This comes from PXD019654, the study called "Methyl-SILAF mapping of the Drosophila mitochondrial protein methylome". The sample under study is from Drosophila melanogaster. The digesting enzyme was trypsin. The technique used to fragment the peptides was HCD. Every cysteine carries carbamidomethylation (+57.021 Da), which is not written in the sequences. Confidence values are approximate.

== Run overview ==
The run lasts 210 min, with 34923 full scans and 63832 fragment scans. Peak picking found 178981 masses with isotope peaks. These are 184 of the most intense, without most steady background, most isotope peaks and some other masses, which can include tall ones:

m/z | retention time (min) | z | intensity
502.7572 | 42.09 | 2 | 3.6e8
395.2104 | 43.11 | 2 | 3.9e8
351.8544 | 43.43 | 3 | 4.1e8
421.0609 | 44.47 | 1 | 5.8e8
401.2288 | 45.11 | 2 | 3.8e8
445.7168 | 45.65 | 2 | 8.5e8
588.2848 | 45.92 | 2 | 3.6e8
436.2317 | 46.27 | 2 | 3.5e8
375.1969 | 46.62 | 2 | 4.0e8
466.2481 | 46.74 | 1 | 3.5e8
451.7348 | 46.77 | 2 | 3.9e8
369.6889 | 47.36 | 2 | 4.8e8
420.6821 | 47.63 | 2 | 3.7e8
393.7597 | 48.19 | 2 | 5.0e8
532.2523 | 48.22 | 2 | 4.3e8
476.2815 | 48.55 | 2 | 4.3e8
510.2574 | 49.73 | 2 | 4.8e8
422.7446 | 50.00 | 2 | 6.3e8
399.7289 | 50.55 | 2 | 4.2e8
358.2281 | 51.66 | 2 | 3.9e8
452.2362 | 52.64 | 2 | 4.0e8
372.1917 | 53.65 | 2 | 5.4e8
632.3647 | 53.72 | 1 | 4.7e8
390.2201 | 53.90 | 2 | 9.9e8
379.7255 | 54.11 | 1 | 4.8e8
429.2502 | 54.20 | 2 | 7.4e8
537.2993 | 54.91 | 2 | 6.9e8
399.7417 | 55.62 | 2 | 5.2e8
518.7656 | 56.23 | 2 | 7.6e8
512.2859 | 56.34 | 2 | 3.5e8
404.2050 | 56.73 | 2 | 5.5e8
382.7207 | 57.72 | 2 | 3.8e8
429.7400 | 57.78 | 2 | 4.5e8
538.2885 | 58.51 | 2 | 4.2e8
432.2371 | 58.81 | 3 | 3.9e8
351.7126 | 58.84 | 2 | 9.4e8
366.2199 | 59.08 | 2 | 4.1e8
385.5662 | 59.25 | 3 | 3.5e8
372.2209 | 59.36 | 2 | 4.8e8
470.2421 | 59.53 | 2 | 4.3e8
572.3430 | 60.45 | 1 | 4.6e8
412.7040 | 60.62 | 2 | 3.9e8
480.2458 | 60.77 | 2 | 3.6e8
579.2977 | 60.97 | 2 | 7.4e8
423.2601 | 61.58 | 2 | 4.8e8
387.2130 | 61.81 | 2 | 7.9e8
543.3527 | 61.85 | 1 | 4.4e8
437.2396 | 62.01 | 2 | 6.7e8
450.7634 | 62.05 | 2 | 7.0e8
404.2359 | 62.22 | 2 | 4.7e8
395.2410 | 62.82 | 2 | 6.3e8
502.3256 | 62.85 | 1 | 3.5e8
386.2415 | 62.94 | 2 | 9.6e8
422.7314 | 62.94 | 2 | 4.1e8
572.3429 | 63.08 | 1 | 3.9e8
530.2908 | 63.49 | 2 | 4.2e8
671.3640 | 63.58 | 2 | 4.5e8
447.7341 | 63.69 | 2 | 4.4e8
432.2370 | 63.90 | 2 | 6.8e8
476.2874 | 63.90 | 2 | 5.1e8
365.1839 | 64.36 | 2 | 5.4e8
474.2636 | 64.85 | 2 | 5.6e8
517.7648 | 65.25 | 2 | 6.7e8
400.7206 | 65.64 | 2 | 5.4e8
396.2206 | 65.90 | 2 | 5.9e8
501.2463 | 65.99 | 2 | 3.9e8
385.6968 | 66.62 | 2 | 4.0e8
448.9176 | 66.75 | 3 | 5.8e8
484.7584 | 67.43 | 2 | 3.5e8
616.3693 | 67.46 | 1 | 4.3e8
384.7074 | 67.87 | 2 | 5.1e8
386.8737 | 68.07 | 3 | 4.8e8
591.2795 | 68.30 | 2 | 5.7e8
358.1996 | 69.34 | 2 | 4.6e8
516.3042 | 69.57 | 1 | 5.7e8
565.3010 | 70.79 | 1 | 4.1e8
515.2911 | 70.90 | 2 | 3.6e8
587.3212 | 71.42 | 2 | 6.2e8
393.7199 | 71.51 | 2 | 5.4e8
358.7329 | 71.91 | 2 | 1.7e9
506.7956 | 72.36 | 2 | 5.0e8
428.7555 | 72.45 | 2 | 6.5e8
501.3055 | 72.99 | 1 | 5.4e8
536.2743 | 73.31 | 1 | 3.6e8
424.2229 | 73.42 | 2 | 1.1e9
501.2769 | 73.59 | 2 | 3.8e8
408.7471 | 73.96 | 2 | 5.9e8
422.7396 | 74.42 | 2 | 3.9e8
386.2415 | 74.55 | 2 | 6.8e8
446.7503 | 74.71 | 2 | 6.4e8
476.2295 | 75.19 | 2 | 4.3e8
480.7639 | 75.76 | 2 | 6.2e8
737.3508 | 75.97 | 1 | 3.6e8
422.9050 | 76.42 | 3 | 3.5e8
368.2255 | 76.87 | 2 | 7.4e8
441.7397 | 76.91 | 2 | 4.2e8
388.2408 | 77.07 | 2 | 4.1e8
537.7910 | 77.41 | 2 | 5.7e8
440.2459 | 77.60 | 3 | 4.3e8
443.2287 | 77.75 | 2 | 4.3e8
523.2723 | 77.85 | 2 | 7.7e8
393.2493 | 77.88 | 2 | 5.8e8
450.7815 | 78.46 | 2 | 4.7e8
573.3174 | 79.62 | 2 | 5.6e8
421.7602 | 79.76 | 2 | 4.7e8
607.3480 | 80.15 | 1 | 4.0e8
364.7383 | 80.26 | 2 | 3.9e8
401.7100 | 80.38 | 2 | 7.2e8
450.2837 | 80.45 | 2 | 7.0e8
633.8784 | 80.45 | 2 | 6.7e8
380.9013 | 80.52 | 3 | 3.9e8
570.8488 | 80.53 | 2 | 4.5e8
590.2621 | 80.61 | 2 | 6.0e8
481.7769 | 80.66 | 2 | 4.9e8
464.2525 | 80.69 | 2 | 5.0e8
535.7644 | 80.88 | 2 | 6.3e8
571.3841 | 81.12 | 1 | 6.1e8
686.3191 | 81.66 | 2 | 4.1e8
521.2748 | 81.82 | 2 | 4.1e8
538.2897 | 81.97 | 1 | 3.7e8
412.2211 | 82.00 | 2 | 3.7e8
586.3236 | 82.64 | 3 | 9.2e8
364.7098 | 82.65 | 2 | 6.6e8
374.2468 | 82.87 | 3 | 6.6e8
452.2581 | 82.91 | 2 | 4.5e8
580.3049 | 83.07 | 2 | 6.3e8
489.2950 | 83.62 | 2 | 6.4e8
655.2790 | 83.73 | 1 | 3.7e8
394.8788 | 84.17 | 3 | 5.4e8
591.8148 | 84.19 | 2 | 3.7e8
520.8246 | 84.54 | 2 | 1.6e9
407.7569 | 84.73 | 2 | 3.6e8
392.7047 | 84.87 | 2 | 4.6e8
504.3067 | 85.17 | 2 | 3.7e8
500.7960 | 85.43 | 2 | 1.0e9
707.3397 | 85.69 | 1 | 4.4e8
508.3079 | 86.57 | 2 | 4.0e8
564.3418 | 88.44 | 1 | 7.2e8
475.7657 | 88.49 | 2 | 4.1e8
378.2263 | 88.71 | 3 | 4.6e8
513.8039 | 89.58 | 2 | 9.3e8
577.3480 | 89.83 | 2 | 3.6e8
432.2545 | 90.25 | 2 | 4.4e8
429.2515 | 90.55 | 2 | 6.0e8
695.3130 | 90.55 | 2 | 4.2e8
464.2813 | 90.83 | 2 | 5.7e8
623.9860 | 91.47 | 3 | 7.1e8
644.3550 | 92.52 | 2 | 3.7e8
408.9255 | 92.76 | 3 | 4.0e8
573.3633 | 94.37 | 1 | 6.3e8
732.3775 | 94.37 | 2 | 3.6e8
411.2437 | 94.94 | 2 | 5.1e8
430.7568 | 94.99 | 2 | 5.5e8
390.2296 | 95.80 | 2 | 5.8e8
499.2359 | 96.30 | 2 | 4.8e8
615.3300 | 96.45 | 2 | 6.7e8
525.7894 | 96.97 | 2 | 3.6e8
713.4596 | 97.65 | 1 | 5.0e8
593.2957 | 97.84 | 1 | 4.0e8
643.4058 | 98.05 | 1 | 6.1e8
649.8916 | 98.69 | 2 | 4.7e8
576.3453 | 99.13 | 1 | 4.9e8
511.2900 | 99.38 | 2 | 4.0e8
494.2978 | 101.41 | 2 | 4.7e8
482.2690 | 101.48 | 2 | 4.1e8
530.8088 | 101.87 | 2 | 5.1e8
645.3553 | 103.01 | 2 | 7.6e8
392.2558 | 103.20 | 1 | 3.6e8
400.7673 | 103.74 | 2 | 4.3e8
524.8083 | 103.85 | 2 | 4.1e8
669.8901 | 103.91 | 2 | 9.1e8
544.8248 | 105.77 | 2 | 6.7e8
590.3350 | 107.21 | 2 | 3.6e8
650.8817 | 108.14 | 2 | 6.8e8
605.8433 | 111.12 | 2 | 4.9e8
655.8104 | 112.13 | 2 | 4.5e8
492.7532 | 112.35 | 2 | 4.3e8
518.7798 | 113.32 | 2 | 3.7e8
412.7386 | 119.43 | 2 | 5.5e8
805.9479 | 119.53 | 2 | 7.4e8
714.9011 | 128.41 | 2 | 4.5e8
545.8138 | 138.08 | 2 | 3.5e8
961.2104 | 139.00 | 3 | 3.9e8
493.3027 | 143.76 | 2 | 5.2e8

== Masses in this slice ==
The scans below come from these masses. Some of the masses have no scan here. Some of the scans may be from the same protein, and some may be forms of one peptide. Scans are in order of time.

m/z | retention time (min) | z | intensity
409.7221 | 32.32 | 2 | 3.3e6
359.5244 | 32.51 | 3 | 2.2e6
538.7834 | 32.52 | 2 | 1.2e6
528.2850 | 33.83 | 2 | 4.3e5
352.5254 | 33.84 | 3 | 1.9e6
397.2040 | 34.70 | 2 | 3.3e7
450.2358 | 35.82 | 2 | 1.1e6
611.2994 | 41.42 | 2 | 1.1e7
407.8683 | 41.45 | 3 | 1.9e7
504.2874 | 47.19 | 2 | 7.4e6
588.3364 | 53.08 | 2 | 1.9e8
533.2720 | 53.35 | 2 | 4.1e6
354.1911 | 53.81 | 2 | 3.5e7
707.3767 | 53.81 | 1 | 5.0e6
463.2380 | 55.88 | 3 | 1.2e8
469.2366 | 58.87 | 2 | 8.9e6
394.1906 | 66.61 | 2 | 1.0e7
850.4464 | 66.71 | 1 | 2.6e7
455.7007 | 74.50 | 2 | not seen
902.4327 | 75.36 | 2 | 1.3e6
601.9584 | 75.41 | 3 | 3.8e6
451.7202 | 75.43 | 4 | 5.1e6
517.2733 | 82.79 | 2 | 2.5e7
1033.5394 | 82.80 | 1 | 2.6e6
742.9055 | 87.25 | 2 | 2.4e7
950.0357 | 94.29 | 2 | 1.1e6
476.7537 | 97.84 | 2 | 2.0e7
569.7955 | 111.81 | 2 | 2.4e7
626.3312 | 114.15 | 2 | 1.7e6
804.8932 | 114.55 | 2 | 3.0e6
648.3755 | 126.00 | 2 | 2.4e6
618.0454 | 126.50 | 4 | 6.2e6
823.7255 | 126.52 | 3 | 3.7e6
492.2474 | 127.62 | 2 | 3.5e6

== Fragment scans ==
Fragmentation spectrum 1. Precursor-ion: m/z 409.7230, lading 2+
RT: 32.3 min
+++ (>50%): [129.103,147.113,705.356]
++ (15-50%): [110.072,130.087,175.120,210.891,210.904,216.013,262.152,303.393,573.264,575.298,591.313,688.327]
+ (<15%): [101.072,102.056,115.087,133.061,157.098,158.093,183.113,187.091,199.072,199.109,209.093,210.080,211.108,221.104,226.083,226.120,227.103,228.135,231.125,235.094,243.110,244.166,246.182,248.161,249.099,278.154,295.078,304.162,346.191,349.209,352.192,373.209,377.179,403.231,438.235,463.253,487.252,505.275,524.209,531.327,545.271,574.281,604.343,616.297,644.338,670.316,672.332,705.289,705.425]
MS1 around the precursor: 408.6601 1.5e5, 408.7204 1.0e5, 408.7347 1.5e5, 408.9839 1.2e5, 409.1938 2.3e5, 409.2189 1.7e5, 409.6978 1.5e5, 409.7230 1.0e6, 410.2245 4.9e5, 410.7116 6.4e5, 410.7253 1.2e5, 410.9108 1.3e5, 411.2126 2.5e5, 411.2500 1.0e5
Marked peaks:
101.072	imm Q
129.103	y(1)-18
130.087	y(1)-17
147.113	y(1)
211.108	b(2)-17
228.135	b(2)
248.161	y(2)
349.209	y(3)
463.253	y(4)
574.281	y(5)-17
591.313	y(5)
644.338	a(6)
672.332	b(6)
688.327	y(6)-17
705.356	y(6)
Ranking:
1. INQNTTK - 0.98
Protein: Gamma-butyrobetaine dioxygenase (Dmel\CG14630, Q9W5B5)

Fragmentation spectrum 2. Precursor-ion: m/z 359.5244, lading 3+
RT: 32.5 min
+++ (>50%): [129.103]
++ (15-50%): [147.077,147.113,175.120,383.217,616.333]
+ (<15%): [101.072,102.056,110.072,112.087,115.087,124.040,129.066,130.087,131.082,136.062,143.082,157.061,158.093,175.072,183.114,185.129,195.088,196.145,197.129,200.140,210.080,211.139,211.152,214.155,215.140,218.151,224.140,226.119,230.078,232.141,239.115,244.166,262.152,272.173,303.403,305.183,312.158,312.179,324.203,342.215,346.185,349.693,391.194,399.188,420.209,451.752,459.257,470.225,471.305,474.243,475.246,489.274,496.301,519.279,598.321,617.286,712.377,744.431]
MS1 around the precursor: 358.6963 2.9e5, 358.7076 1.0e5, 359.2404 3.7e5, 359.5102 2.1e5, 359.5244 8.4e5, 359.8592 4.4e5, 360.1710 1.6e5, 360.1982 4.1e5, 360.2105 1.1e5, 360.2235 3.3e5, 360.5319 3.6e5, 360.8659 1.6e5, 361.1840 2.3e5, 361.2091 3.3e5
Marked peaks:
129.103	y(1)-18
130.087	y(1)-17
147.077	a(2)
147.113	y(1)
157.061	b(2)-18
175.072	b(2)
200.140	y(2)-18
218.151	y(2)
305.183	y(3)
312.158	int PVD
399.188	int PVDS
420.209	y(4)
451.752	y(9)^2+
470.225	int PVDSA
519.279	y(5)
598.321	y(6)-18
616.333	y(6)
744.431	y(7)
Ranking:
1. SSSAKPVDSAK - 0.99
Protein: RE40412p (Dmel\CG3420, Q8SYQ8)

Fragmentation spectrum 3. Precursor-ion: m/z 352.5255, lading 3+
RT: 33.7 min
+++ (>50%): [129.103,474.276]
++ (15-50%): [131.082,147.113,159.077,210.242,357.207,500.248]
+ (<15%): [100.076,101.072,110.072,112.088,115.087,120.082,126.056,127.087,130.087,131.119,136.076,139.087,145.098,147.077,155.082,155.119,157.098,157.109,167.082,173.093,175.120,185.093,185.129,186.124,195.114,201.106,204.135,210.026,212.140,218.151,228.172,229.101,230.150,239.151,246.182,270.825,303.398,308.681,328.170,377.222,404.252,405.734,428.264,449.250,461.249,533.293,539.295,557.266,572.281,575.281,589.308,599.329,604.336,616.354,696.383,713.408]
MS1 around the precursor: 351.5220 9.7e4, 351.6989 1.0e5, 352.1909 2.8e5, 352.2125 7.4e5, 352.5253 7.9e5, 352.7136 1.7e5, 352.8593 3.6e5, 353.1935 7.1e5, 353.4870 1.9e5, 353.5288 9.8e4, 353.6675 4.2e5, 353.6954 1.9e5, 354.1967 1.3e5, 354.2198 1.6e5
Marked peaks:
112.088	imm R-17
131.082	a(2)
157.109	y(1)-18
159.077	b(2)
175.120	y(1)
270.825	y(7)^3+
308.681	y(5)^2+
357.207	y(6)^2+
405.734	y(7)^2+
449.250	y(8)^2+
539.295	int PPSTR
599.329	y(5)-17
616.354	y(5)
696.383	y(6)-17
713.408	y(6)
Ranking:
1. SASPPPSTRR - 0.99
Protein: Coiled-coil-helix-coiled-coil-helix domain containing 2, isoform A (Chchd2, Q9VX77)

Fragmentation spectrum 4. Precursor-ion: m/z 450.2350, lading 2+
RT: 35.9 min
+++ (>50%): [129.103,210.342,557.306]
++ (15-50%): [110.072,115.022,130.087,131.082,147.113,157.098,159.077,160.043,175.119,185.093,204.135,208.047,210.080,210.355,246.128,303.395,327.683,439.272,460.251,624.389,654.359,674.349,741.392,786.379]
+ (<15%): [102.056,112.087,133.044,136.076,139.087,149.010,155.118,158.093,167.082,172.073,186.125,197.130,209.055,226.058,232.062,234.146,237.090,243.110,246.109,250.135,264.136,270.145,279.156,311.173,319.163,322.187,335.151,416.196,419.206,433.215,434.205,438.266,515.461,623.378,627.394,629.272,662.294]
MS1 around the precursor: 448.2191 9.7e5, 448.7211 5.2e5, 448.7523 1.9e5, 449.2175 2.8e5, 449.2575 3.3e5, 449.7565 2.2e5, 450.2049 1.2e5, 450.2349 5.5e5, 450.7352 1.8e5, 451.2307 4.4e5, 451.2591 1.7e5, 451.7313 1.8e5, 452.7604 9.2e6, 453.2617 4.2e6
Compared with scan 3, the neutral mass is about 156.10 Da lighter. Recurring here: scan 3's b(2) and y(1). Moved by the same mass, divided by the ion's charge: that scan's y(5) to 460.251 (y(4) here), y(6) to 557.306 (y(5) here), y(6)^2+ to 279.156 (y(5)^2+ here), y(7)^2+ to 327.683 (y(6)^2+ here).
Marked peaks:
112.087	imm R-17
131.082	a(2)
158.093	y(1)-17
159.077	b(2)
175.119	y(1)
246.109	b(3)
279.156	y(5)^2+
327.683	y(6)^2+
460.251	y(4)
557.306	y(5)
654.359	y(6)
741.392	y(7)
Ranking:
1. SASPPPSTR - 0.98
Protein: Coiled-coil-helix-coiled-coil-helix domain containing 2, isoform A (Chchd2, Q9VX77)

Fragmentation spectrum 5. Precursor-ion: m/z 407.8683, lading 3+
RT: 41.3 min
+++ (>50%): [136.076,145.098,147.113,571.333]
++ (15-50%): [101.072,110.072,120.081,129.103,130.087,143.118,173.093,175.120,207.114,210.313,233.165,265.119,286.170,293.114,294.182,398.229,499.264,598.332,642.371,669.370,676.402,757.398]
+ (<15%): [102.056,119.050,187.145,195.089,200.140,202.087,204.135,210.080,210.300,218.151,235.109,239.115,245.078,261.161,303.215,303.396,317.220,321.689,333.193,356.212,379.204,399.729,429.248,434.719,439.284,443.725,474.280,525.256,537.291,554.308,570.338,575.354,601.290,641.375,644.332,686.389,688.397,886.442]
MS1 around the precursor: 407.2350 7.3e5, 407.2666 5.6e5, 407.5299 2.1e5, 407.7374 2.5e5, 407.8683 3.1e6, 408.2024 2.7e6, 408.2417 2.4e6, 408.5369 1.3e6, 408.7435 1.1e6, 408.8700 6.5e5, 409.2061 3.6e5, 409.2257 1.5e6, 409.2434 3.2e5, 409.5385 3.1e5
Marked peaks:
102.056	imm E
136.076	imm Y
145.098	a(2)
173.093	b(2)
175.120	y(1)
207.114	int AY-28
235.109	int AY
245.078	int ED
265.119	int YE-28
286.170	y(5)^2+
293.114	int YE
303.215	y(2)
321.689	y(6)^2+
379.204	y(7)^2+
434.719	y(8)-18^2+
443.725	y(8)^2+
474.280	y(4)
525.256	y(9)^2+
554.308	y(5)-17
571.333	y(5)
642.371	y(6)
757.398	y(7)
886.442	y(8)
Ranking:
1. TAYEDAPGNKR - 0.99
Protein: Gamma-butyrobetaine dioxygenase (Dmel\CG14630, Q9W5B5)
Another precursor seems to contribute: NIRDVAK (2+), giving y(1) 147.113, y(2) 218.151, y(3) 317.220, b(4) 499.264, b(5) 598.332, b(6) 669.370

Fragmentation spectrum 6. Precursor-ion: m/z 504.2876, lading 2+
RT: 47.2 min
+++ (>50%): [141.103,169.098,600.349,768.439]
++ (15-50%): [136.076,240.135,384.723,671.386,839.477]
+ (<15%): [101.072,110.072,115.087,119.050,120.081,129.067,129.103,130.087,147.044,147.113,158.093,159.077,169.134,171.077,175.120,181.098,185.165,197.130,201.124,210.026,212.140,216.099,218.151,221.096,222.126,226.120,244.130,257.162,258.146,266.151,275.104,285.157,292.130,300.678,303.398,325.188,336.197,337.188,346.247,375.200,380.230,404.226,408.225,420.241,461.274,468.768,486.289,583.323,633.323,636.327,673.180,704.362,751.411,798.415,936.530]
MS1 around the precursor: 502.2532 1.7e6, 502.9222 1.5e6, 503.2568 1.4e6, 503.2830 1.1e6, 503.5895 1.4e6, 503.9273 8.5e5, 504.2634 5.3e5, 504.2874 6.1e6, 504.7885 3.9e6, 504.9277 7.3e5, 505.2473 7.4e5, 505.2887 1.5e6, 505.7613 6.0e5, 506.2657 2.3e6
Marked peaks:
101.072	imm Q
141.103	a(2)
158.093	y(1)-17
169.098	b(2)
169.134	int PV-28
175.120	y(1)
197.130	int PV
212.140	a(3)
222.126	b(3)-18
240.135	b(3)
266.151	int PAP
300.678	y(5)^2+
325.188	int PVQ
336.197	y(6)^2+
337.188	b(4)
380.230	a(5)
384.723	y(7)^2+
404.226	y(3)
408.225	b(5)
420.241	y(8)^2+
468.768	y(9)^2+
583.323	y(5)-17
600.349	y(5)
671.386	y(6)
751.411	y(7)-17
768.439	y(7)
839.477	y(8)
936.530	y(9)
Ranking:
1. APAPAPVQTR - 0.99
Protein: Coiled-coil-helix-coiled-coil-helix domain containing 2, isoform A (Chchd2, Q9VX77)

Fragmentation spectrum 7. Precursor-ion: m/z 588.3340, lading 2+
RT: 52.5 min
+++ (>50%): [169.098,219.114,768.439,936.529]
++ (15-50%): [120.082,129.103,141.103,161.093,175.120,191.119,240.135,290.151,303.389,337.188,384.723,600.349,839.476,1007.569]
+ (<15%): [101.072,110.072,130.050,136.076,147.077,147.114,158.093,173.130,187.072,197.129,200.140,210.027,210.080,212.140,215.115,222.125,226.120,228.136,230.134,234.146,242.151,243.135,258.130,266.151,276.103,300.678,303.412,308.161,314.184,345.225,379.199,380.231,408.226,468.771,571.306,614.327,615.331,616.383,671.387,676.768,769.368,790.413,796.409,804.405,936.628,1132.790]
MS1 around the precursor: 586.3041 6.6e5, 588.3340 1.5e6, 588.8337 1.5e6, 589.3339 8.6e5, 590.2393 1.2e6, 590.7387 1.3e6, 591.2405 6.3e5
Relative to scan 6, the neutral mass is about 168.09 Da heavier. Shared peaks include that scan's y(1), y(5), y(6), y(7), y(7)^2+, y(8), y(9) and y(9)^2+.
Marked peaks:
101.072	imm Q
141.103	a(2)
158.093	y(1)-17
169.098	b(2)
175.120	y(1)
197.129	int PV
200.140	int VQ-28
212.140	a(3)
222.125	b(3)-18
228.136	int VQ
240.135	b(3)
266.151	int PAP
337.188	b(4)
380.231	a(5)
384.723	y(7)^2+
408.226	b(5)
468.771	y(9)^2+
600.349	y(5)
671.387	y(6)
768.439	y(7)
839.476	y(8)
936.529	y(9)
1007.569	y(10)
Ranking:
1. APAPAPAPVQTR - 0.99
Protein: Coiled-coil-helix-coiled-coil-helix domain containing 2, isoform A (Chchd2, Q9VX77)

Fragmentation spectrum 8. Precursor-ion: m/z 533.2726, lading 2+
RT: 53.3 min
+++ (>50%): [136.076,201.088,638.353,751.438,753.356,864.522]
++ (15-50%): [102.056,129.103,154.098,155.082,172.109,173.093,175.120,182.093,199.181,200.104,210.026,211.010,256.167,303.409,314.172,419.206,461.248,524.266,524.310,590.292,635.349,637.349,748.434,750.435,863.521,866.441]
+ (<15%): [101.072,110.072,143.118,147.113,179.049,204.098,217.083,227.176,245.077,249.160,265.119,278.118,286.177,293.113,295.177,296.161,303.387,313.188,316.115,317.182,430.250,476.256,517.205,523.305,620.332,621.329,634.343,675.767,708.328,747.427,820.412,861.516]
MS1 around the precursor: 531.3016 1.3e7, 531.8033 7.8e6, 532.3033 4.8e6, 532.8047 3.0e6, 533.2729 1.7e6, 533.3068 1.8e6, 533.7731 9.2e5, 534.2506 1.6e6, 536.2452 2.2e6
Marked peaks:
101.072	a(1)
102.056	imm E
136.076	imm Y
172.109	a(2)
175.120	y(1)
182.093	b(2)-18
200.104	b(2)
295.177	b(3)-18
296.161	b(3)-17
313.188	b(3)
461.248	y(4)
476.256	b(4)
524.266	precursor-18^2+
590.292	y(5)
753.356	y(6)
866.441	y(7)
Ranking:
1. QALYEGTQR - 0.99
Protein: Cytochrome c oxidase assembly protein COX20, mitochondrial (l(3)87Df, Q9VG00)

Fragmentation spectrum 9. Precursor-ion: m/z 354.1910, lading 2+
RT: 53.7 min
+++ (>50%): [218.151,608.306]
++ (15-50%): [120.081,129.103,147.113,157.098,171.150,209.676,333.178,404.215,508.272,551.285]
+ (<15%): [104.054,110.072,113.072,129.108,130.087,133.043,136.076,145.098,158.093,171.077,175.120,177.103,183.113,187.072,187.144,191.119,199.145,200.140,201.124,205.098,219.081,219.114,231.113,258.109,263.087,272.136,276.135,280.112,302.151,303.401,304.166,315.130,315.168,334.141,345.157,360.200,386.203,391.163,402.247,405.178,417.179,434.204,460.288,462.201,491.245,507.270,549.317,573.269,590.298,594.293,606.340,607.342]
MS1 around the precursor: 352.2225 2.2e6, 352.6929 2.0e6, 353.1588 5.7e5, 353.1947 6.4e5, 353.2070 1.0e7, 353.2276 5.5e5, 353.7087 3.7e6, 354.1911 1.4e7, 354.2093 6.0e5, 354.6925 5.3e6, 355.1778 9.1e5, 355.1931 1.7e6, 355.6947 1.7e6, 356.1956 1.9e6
Marked peaks:
120.081	imm F
129.103	a(2)
130.087	y(1)-17
147.113	y(1)
157.098	b(2)
177.103	int GF-28
187.072	int AD
191.119	int FA-28
200.140	y(2)-18
201.124	y(2)-17
205.098	int GF
218.151	y(2)
219.114	int FA
258.109	int ADA
276.135	int GFA
304.166	b(3)
315.168	y(3)-18
333.178	y(3)
334.141	int FAD
386.203	y(4)-18
391.163	int GFAD
404.215	y(4)
405.178	int FADA
551.285	y(5)
590.298	y(6)-18
608.306	y(6)
Ranking:
1. VGFADAK - 0.99
Protein: Cathepsin D (cathD, Q7K485)

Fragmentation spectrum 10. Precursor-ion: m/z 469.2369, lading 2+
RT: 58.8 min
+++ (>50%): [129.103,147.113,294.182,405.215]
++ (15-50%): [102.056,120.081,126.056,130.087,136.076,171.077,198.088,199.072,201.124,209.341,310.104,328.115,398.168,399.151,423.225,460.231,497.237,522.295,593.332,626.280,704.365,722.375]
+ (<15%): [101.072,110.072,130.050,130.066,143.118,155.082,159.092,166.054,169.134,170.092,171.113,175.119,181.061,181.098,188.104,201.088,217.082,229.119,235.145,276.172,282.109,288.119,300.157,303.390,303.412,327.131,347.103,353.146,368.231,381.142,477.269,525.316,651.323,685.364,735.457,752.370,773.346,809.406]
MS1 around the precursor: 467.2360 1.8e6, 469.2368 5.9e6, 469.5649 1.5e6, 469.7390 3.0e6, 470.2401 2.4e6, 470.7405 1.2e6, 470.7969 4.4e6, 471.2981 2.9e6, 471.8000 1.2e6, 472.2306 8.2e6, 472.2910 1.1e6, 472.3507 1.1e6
Marked peaks:
101.072	a(1)
102.056	imm E
120.081	imm F
129.103	y(1)-18
130.087	y(1)-17
143.118	int AV-28
147.113	y(1)
171.113	int AV
188.104	a(2)
198.088	b(2)-18
199.072	b(2)-17
201.088	int EA
201.124	int VE-28
217.082	int SE
229.119	int VE
276.172	y(2)-18
288.119	int SEA
294.182	y(2)
300.157	int EAV
327.131	b(3)-18
328.115	b(3)-17
398.168	b(4)-18
399.151	b(4)-17
405.215	y(3)-18
423.225	y(3)
460.231	precursor-18^2+
497.237	b(5)-18
522.295	y(4)
593.332	y(5)
626.280	b(6)-18
704.365	y(6)-18
722.375	y(6)
773.346	b(7)-18
809.406	y(7)
Ranking:
1. QSEAVEFK - 0.99
Protein: Gamma-butyrobetaine dioxygenase (Dmel\CG14630, Q9W5B5)

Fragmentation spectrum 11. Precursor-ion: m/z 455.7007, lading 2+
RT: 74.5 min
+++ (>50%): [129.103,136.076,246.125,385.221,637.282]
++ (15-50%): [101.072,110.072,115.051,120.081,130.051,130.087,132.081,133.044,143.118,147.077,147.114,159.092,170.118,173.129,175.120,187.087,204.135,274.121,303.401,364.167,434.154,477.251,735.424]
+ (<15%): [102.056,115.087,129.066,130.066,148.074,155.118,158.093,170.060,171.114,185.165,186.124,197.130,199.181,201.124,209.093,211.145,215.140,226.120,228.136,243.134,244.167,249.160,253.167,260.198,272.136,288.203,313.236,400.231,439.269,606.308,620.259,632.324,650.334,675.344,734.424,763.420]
Marked peaks:
129.103	y(1)-18
130.087	y(1)-17
133.044	imm C(cam)
147.114	y(1)
159.092	imm W
186.124	y(2)-18
204.135	y(2)
246.125	a(2)
274.121	b(2)
364.167	y(3)
434.154	b(3)
477.251	y(4)
620.259	y(5)-17
637.282	y(5)
Ranking:
1. SWCLCGK - 0.98
Protein: RE40412p (Dmel\CG3420, Q8SYQ8)

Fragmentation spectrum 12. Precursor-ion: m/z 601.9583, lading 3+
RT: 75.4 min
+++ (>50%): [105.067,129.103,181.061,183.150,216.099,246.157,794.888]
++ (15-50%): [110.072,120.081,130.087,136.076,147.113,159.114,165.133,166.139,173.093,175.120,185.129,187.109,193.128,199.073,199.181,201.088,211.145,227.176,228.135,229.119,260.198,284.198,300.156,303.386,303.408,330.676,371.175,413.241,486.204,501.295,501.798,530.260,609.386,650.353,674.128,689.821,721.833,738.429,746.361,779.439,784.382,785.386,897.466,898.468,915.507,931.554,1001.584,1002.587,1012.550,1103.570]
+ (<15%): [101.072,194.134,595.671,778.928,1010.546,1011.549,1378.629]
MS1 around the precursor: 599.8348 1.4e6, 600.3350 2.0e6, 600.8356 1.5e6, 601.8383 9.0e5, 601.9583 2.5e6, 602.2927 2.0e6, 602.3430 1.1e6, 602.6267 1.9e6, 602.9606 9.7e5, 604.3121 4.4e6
Marked peaks:
101.072	imm Q
110.072	imm H
120.081	imm F
129.103	y(1)-18
130.087	y(1)-17
147.113	y(1)
199.073	b(2)-17
216.099	b(2)
260.198	y(2)
371.175	int PLC
486.204	int PLCD
530.260	y(13)^3+
650.353	y(5)
689.821	y(11)^2+
746.361	y(12)^2+
794.888	y(13)^2+
915.507	y(7)
1103.570	y(9)
1378.629	y(11)
Ranking:
1. SQPLCDGMHKNEFLK - 0.99
Protein: RE40412p (Dmel\CG3420, Q8SYQ8)

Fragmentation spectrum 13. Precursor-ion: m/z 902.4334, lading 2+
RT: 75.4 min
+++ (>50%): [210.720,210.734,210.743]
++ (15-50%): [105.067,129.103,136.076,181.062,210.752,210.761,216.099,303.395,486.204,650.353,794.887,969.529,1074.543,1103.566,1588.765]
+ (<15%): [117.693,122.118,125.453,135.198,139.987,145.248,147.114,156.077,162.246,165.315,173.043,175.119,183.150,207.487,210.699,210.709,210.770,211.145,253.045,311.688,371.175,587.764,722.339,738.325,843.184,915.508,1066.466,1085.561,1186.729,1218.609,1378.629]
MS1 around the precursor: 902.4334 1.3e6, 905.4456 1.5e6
Same neutral mass as scan 12, at another charge and at about the same time. Recurring here: scan 12's b(2), y(1), y(5), y(7), y(9), y(11) and y(13)^2+.
Marked peaks:
129.103	y(1)-18
147.114	y(1)
216.099	b(2)
371.175	int PLC
486.204	int PLCD
650.353	y(5)
794.887	y(13)^2+
915.508	y(7)
1085.561	y(9)-18
1103.566	y(9)
1378.629	y(11)
1588.765	y(13)
Ranking:
1. SQPLCDGMHKNEFLK - 0.99
Protein: RE40412p (Dmel\CG3420, Q8SYQ8)

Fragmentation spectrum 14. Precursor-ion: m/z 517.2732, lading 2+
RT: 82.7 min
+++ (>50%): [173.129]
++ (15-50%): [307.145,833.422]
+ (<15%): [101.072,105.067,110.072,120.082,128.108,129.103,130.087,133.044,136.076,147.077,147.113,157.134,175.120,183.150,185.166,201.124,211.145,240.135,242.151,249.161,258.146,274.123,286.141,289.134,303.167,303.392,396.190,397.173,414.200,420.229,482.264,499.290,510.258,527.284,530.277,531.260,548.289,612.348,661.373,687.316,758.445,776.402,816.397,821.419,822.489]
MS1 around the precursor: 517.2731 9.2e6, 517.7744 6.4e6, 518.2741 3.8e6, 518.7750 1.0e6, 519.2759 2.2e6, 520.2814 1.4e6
Marked peaks:
101.072	imm Q
129.103	y(1)-18
130.087	y(1)-17
133.044	imm C(cam)
147.113	y(1)
173.129	a(2)
201.124	b(2)
240.135	b(3)-18
242.151	int LQ
258.146	b(3)
274.123	int LC
286.141	int IGD
289.134	y(2)-18
307.145	y(2)
414.200	int GDLQ
420.229	y(3)
530.277	y(4)-18
531.260	y(4)-17
548.289	y(4)
661.373	y(5)
776.402	y(6)
816.397	y(7)-17
833.422	y(7)
Ranking:
1. SIGDLQLCK - 0.99
Protein: Cathepsin D (cathD, Q7K485)

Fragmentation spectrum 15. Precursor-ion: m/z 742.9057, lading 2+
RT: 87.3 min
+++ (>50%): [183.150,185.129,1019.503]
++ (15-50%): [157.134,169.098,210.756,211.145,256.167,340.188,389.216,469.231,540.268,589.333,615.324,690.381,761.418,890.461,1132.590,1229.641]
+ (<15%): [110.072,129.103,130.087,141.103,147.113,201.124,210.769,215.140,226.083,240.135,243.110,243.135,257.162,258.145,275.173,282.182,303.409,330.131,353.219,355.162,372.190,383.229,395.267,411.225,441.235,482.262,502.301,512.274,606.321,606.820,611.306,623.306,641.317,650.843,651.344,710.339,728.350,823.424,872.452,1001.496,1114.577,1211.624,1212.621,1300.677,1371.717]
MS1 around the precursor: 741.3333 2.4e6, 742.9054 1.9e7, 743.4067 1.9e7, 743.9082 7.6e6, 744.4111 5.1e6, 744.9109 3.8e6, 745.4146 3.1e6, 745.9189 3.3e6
Marked peaks:
129.103	y(1)-18
130.087	y(1)-17
141.103	int AP-28
147.113	y(1)
157.134	a(2)
169.098	int AP
183.150	int PL-28
185.129	b(2)
201.124	int SI
211.145	int PL
215.140	int LE-28
240.135	int AAP
243.110	int NQ
243.135	int LE
256.167	b(3)
257.162	y(2)-18
258.145	y(2)-17
275.173	y(2)
282.182	int APL
330.131	int EEA
340.188	int PLE
353.219	b(4)
372.190	y(3)-17
389.216	y(3)
411.225	int APLE
469.231	int PLEE
502.301	y(4)
540.268	int PLEEA
589.333	y(5)
606.321	y(11)-18^2+
606.820	y(11)-18^2+ 13C
615.324	y(11)^2+
641.317	int PLEEAT
650.843	y(12)^2+
651.344	y(12)^2+ 13C
690.381	y(6)
761.418	y(7)
872.452	y(8)-18
890.461	y(8)
1001.496	y(9)-18
1019.503	y(9)
1114.577	y(10)-18
1132.590	y(10)
1211.624	y(11)-18
1212.621	y(11)-17
1229.641	y(11)
1300.677	y(12)
1371.717	y(13)
Ranking:
1. IAAPLEEATSINQK - 0.99
Protein: Cathepsin D (cathD, Q7K485)

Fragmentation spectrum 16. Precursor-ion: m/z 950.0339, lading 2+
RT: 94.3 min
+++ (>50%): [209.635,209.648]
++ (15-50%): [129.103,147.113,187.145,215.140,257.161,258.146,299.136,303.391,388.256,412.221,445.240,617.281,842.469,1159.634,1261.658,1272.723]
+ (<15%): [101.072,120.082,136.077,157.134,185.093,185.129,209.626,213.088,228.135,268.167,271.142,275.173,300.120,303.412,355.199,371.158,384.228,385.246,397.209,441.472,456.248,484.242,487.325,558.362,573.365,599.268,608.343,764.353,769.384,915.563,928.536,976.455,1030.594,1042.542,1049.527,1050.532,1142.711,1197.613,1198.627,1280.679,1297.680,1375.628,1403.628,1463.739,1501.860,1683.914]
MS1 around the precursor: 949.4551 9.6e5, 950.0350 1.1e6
Marked peaks:
101.072	imm Q
129.103	y(1)-18
147.113	y(1)
187.145	a(2)
215.140	b(2)
257.161	y(2)-18
258.146	y(2)-17
275.173	y(2)
299.136	int PSN
385.246	int TAVL
388.256	y(3)
412.221	int IPSN
487.325	y(4)
558.362	y(5)
608.343	b(6)-18
842.469	y(15)^2+
915.563	y(8)
1030.594	y(9)
1159.634	y(10)
1272.723	y(11)
Ranking:
1. TIPSNLLEDKQTAVLQK via the M+1 peak - 0.90
Protein: RE40412p (Dmel\CG3420, Q8SYQ8)

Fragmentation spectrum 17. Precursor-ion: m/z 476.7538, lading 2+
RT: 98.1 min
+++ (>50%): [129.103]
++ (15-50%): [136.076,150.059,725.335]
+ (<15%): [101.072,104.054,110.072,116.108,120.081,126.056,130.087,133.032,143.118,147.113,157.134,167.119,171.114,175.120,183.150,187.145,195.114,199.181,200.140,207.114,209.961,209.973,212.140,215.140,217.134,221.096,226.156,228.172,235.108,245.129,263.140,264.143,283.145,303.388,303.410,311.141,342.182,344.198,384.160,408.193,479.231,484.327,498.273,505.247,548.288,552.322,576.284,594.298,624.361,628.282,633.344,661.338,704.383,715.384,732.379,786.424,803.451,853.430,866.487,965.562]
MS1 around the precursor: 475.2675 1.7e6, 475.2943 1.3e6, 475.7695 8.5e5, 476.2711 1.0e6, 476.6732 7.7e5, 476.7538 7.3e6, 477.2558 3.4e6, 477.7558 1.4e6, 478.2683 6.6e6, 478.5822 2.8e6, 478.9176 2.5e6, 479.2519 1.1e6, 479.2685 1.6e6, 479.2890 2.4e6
Marked peaks:
104.054	imm M
120.081	imm F
136.076	imm Y
150.059	y(1)
221.096	y(2)
228.172	b(2)
342.182	int PPF
384.160	y(3)
408.193	int PFY
479.231	int PFYA
505.247	int PPFY
552.322	b(5)-17
576.284	int PPFYA
628.282	y(5)
715.384	b(6)-17
725.335	y(6)
786.424	b(7)-17
803.451	b(7)
853.430	y(7)
Ranking:
1. VKPPFYAM - 0.99
Protein: Cathepsin D (cathD, Q7K485)

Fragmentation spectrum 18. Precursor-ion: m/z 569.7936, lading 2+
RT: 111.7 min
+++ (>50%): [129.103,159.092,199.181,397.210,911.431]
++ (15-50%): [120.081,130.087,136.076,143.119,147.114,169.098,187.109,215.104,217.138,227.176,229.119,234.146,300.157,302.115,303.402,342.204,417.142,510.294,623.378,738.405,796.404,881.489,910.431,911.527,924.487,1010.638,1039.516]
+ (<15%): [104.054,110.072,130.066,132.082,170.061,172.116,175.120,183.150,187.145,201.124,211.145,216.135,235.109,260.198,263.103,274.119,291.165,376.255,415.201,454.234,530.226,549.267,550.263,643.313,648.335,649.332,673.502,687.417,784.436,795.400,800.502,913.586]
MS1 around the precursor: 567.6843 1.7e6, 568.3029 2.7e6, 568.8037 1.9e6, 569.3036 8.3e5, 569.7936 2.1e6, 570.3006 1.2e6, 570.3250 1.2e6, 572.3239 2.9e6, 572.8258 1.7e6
Marked peaks:
129.103	y(1)-18
130.087	y(1)-17
136.076	imm Y
147.114	y(1)
159.092	imm W
187.109	a(2)
215.104	b(2)
216.135	y(2)-18
234.146	y(2)
342.204	int DII
397.210	y(3)
415.201	int WDI
417.142	int DWD
454.234	y(7)-17^2+
510.294	y(4)
530.226	int DWDI
623.378	y(5)
738.405	y(6)
924.487	y(7)
1039.516	y(8)
Ranking:
1. VDWDIIYSK - 0.99
Protein: Gamma-butyrobetaine dioxygenase (Dmel\CG14630, Q9W5B5)

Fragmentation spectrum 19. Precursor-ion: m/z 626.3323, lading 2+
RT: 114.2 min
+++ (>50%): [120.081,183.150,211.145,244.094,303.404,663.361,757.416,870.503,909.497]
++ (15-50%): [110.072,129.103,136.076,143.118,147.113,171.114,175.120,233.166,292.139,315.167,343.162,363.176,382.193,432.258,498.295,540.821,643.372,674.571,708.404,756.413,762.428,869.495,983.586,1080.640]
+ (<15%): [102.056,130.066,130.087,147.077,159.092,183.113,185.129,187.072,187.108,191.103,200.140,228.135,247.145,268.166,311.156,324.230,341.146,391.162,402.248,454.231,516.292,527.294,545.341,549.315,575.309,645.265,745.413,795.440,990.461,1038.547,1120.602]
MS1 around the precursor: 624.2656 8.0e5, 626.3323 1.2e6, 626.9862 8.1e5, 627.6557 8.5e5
Marked peaks:
120.081	imm F
175.120	y(1)
244.094	b(3)
315.167	a(4)
343.162	b(4)
402.248	y(3)
516.292	y(4)
663.361	y(5)
762.428	y(6)
909.497	y(7)
Ranking:
1. AGDVFVFNNLR - 0.99
Protein: Gamma-butyrobetaine dioxygenase (Dmel\CG14630, Q9W5B5)

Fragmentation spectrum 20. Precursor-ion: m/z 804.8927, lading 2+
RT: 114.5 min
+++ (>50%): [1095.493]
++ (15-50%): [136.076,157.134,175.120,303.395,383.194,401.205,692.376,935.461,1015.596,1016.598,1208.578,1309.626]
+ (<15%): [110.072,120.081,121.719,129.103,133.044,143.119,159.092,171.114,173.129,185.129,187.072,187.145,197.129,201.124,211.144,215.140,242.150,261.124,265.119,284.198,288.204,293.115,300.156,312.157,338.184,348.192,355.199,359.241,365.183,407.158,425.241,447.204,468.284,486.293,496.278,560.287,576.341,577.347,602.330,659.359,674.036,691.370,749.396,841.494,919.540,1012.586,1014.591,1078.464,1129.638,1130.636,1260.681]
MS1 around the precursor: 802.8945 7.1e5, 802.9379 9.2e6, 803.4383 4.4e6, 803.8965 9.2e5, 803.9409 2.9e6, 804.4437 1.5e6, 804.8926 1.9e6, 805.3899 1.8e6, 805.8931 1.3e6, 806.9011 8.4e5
Marked peaks:
120.081	imm F
133.044	imm C(cam)
157.134	int AL-28
175.120	y(1)
185.129	int AL
187.072	b(2)
187.145	int LT-28
197.129	int LT-18
215.140	int LT
288.204	y(2)
300.156	b(3)
359.241	y(3)
383.194	b(4)-18
401.205	b(4)
496.278	b(5)-18
602.330	y(5)
749.396	y(6)
935.461	y(8)
1078.464	y(9)-17
1095.493	y(9)
1208.578	y(10)
1309.626	y(11)
Ranking:
1. ADLTLCEGFNEALR - 0.99
Protein: Coiled-coil-helix-coiled-coil-helix domain containing 2, isoform A (Chchd2, Q9VX77)

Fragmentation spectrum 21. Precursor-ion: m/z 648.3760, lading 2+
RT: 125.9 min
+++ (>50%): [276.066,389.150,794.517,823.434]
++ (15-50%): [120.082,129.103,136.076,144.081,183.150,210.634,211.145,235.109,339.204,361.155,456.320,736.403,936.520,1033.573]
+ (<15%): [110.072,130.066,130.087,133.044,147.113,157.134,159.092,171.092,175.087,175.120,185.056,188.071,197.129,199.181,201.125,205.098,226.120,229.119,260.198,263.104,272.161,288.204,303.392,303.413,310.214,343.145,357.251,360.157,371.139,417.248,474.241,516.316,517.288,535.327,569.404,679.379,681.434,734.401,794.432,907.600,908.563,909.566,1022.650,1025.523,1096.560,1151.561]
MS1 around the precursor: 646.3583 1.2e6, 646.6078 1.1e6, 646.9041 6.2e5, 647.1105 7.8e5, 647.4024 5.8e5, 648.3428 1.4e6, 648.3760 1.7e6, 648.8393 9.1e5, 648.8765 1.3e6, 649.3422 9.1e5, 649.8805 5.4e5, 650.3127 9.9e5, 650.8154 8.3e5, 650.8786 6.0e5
Marked peaks:
129.103	y(1)-18
130.087	y(1)-17
133.044	a(1)
147.113	y(1)
260.198	y(2)
276.066	b(2)
310.214	int LPV
339.204	int IPQ
361.155	a(3)
371.139	b(3)-18
389.150	b(3)
456.320	y(4)
535.327	int PQLPV
569.404	y(5)
794.517	y(7)
907.600	y(8)
Ranking:
1. CDLIPQLPVIK - 0.99
Protein: Cathepsin D (cathD, Q7K485)

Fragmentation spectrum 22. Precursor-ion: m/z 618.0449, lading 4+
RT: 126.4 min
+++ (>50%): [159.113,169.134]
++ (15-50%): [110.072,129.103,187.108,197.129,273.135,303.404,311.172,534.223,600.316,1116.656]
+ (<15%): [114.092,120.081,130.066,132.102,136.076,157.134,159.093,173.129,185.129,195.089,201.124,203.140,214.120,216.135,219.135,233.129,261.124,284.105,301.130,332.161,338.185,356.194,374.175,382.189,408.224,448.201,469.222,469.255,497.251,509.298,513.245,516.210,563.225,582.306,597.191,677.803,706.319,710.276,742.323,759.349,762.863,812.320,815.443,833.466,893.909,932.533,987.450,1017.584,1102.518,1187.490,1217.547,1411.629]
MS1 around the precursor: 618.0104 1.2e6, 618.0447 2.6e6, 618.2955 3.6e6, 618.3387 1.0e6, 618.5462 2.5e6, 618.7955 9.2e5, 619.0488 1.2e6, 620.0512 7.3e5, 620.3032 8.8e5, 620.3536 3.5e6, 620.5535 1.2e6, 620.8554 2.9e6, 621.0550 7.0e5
Marked peaks:
110.072	imm H
114.092	y(1)-18
120.081	imm F
132.102	y(1)
159.093	imm W
159.113	a(2)
187.108	b(2)
201.124	y(2)-18
219.135	y(2)
311.172	int PVN
338.185	y(3)-18
356.194	y(3)
382.189	int PFH
408.224	y(7)^2+
448.201	int NWF
469.222	int PFHS
497.251	int PVNW
563.225	int NWFD
582.306	y(5)-18
600.316	y(5)
677.803	y(12)^2+
706.319	y(13)^2+
759.349	int PVNWFD
762.863	y(14)^2+
815.443	y(7)
893.909	y(16)^2+
1102.518	y(10)
1217.547	y(11)
1411.629	y(13)
Ranking:
1. SVPVNWFDIGHDGDDSKPFHSL - 0.99
Protein: Gamma-butyrobetaine dioxygenase (Dmel\CG14630, Q9W5B5)

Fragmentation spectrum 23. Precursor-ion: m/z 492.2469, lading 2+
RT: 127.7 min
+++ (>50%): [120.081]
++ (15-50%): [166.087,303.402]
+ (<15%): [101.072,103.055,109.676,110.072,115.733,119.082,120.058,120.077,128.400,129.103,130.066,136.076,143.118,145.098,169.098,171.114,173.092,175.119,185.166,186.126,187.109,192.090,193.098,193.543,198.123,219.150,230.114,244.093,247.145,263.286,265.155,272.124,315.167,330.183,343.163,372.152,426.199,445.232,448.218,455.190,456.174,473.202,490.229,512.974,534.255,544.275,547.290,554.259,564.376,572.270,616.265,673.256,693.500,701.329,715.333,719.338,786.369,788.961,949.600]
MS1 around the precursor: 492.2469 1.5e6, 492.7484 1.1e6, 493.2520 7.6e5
Marked peaks:
101.072	imm Q
120.081	imm F
166.087	y(1)
230.114	b(2)
244.093	int AGD
247.145	y(2)-18
265.155	y(2)
272.124	int GDV
343.163	int AGDV
372.152	int QAGD
455.190	b(5)-18
456.174	b(5)-17
473.202	b(5)
544.275	a(6)
554.259	b(6)-18
572.270	b(6)
701.329	b(7)-18
719.338	b(7)
Ranking:
1. TQAGDVFVF - 0.99
Protein: Gamma-butyrobetaine dioxygenase (Dmel\CG14630, Q9W5B5)

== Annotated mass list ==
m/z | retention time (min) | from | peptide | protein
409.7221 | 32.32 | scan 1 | INQNTTK | Gamma-butyrobetaine dioxygenase (Q9W5B5)
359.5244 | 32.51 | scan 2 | SSSAKPVDSAK | RE40412p (Q8SYQ8)
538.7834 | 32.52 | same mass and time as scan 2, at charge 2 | SSSAKPVDSAK | RE40412p (Q8SYQ8)
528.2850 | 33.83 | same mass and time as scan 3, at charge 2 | SASPPPSTRR | Chchd2
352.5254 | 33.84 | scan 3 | SASPPPSTRR | Chchd2
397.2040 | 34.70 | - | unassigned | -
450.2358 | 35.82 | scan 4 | SASPPPSTR | Chchd2
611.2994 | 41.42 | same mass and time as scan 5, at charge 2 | TAYEDAPGNKR | Gamma-butyrobetaine dioxygenase (Q9W5B5)
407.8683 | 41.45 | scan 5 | TAYEDAPGNKR | Gamma-butyrobetaine dioxygenase (Q9W5B5)
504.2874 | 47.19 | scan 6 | APAPAPVQTR | Chchd2
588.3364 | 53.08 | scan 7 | APAPAPAPVQTR | Chchd2
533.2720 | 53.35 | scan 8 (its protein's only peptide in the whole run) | QALYEGTQR | l(3)87Df (rests on one peptide)
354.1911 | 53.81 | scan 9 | VGFADAK | cathD
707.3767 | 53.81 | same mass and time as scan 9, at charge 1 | VGFADAK | cathD
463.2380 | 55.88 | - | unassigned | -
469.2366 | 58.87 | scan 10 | QSEAVEFK | Gamma-butyrobetaine dioxygenase (Q9W5B5)
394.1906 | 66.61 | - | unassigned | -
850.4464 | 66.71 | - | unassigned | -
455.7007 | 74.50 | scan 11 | SWCLCGK | RE40412p (Q8SYQ8)
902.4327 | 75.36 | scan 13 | SQPLCDGMHKNEFLK | RE40412p (Q8SYQ8)
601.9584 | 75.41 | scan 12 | SQPLCDGMHKNEFLK | RE40412p (Q8SYQ8)
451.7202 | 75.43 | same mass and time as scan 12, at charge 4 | SQPLCDGMHKNEFLK | RE40412p (Q8SYQ8)
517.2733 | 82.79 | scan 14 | SIGDLQLCK | cathD
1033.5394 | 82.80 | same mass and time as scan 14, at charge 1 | SIGDLQLCK | cathD
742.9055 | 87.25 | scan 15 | IAAPLEEATSINQK | cathD
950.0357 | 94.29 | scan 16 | TIPSNLLEDKQTAVLQK via the M+1 peak | RE40412p (Q8SYQ8)
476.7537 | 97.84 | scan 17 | VKPPFYAM | cathD
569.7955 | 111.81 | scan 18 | VDWDIIYSK | Gamma-butyrobetaine dioxygenase (Q9W5B5)
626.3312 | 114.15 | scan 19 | AGDVFVFNNLR | Gamma-butyrobetaine dioxygenase (Q9W5B5)
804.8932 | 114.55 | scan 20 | ADLTLCEGFNEALR | Chchd2
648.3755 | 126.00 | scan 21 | CDLIPQLPVIK | cathD
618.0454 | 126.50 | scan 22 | SVPVNWFDIGHDGDDSKPFHSL | Gamma-butyrobetaine dioxygenase (Q9W5B5)
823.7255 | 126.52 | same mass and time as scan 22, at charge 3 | SVPVNWFDIGHDGDDSKPFHSL | Gamma-butyrobetaine dioxygenase (Q9W5B5)
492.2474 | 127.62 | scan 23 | TQAGDVFVF | Gamma-butyrobetaine dioxygenase (Q9W5B5)

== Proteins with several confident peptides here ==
- Scans 1, 5, 10, 18, 19, 22 and 23: 7 peptides of Gamma-butyrobetaine dioxygenase (Dmel\CG14630, Q9W5B5). These scans cover residues 273-294, 311-317, 344-364, 370-380 and 387-395 of its 406 residues.
- Scans 2, 11, 12, 13 and 16: 4 peptides of RE40412p (Dmel\CG3420, Q8SYQ8). These scans cover residues 20-47, 69-75 and 78-92 of its 136 residues.
- Scans 3, 4, 6, 7 and 20: 5 peptides of Coiled-coil-helix-coiled-coil-helix domain containing 2, isoform A (Chchd2, Q9VX77). These scans cover residues 7-16, 24-35 and 148-161 of its 170 residues.
- Scans 9, 14, 15, 17 and 21: 5 peptides of Cathepsin D (cathD, Q7K485). These scans cover residues 194-201, 261-269, 283-296, 311-321 and 386-392 of its 392 residues.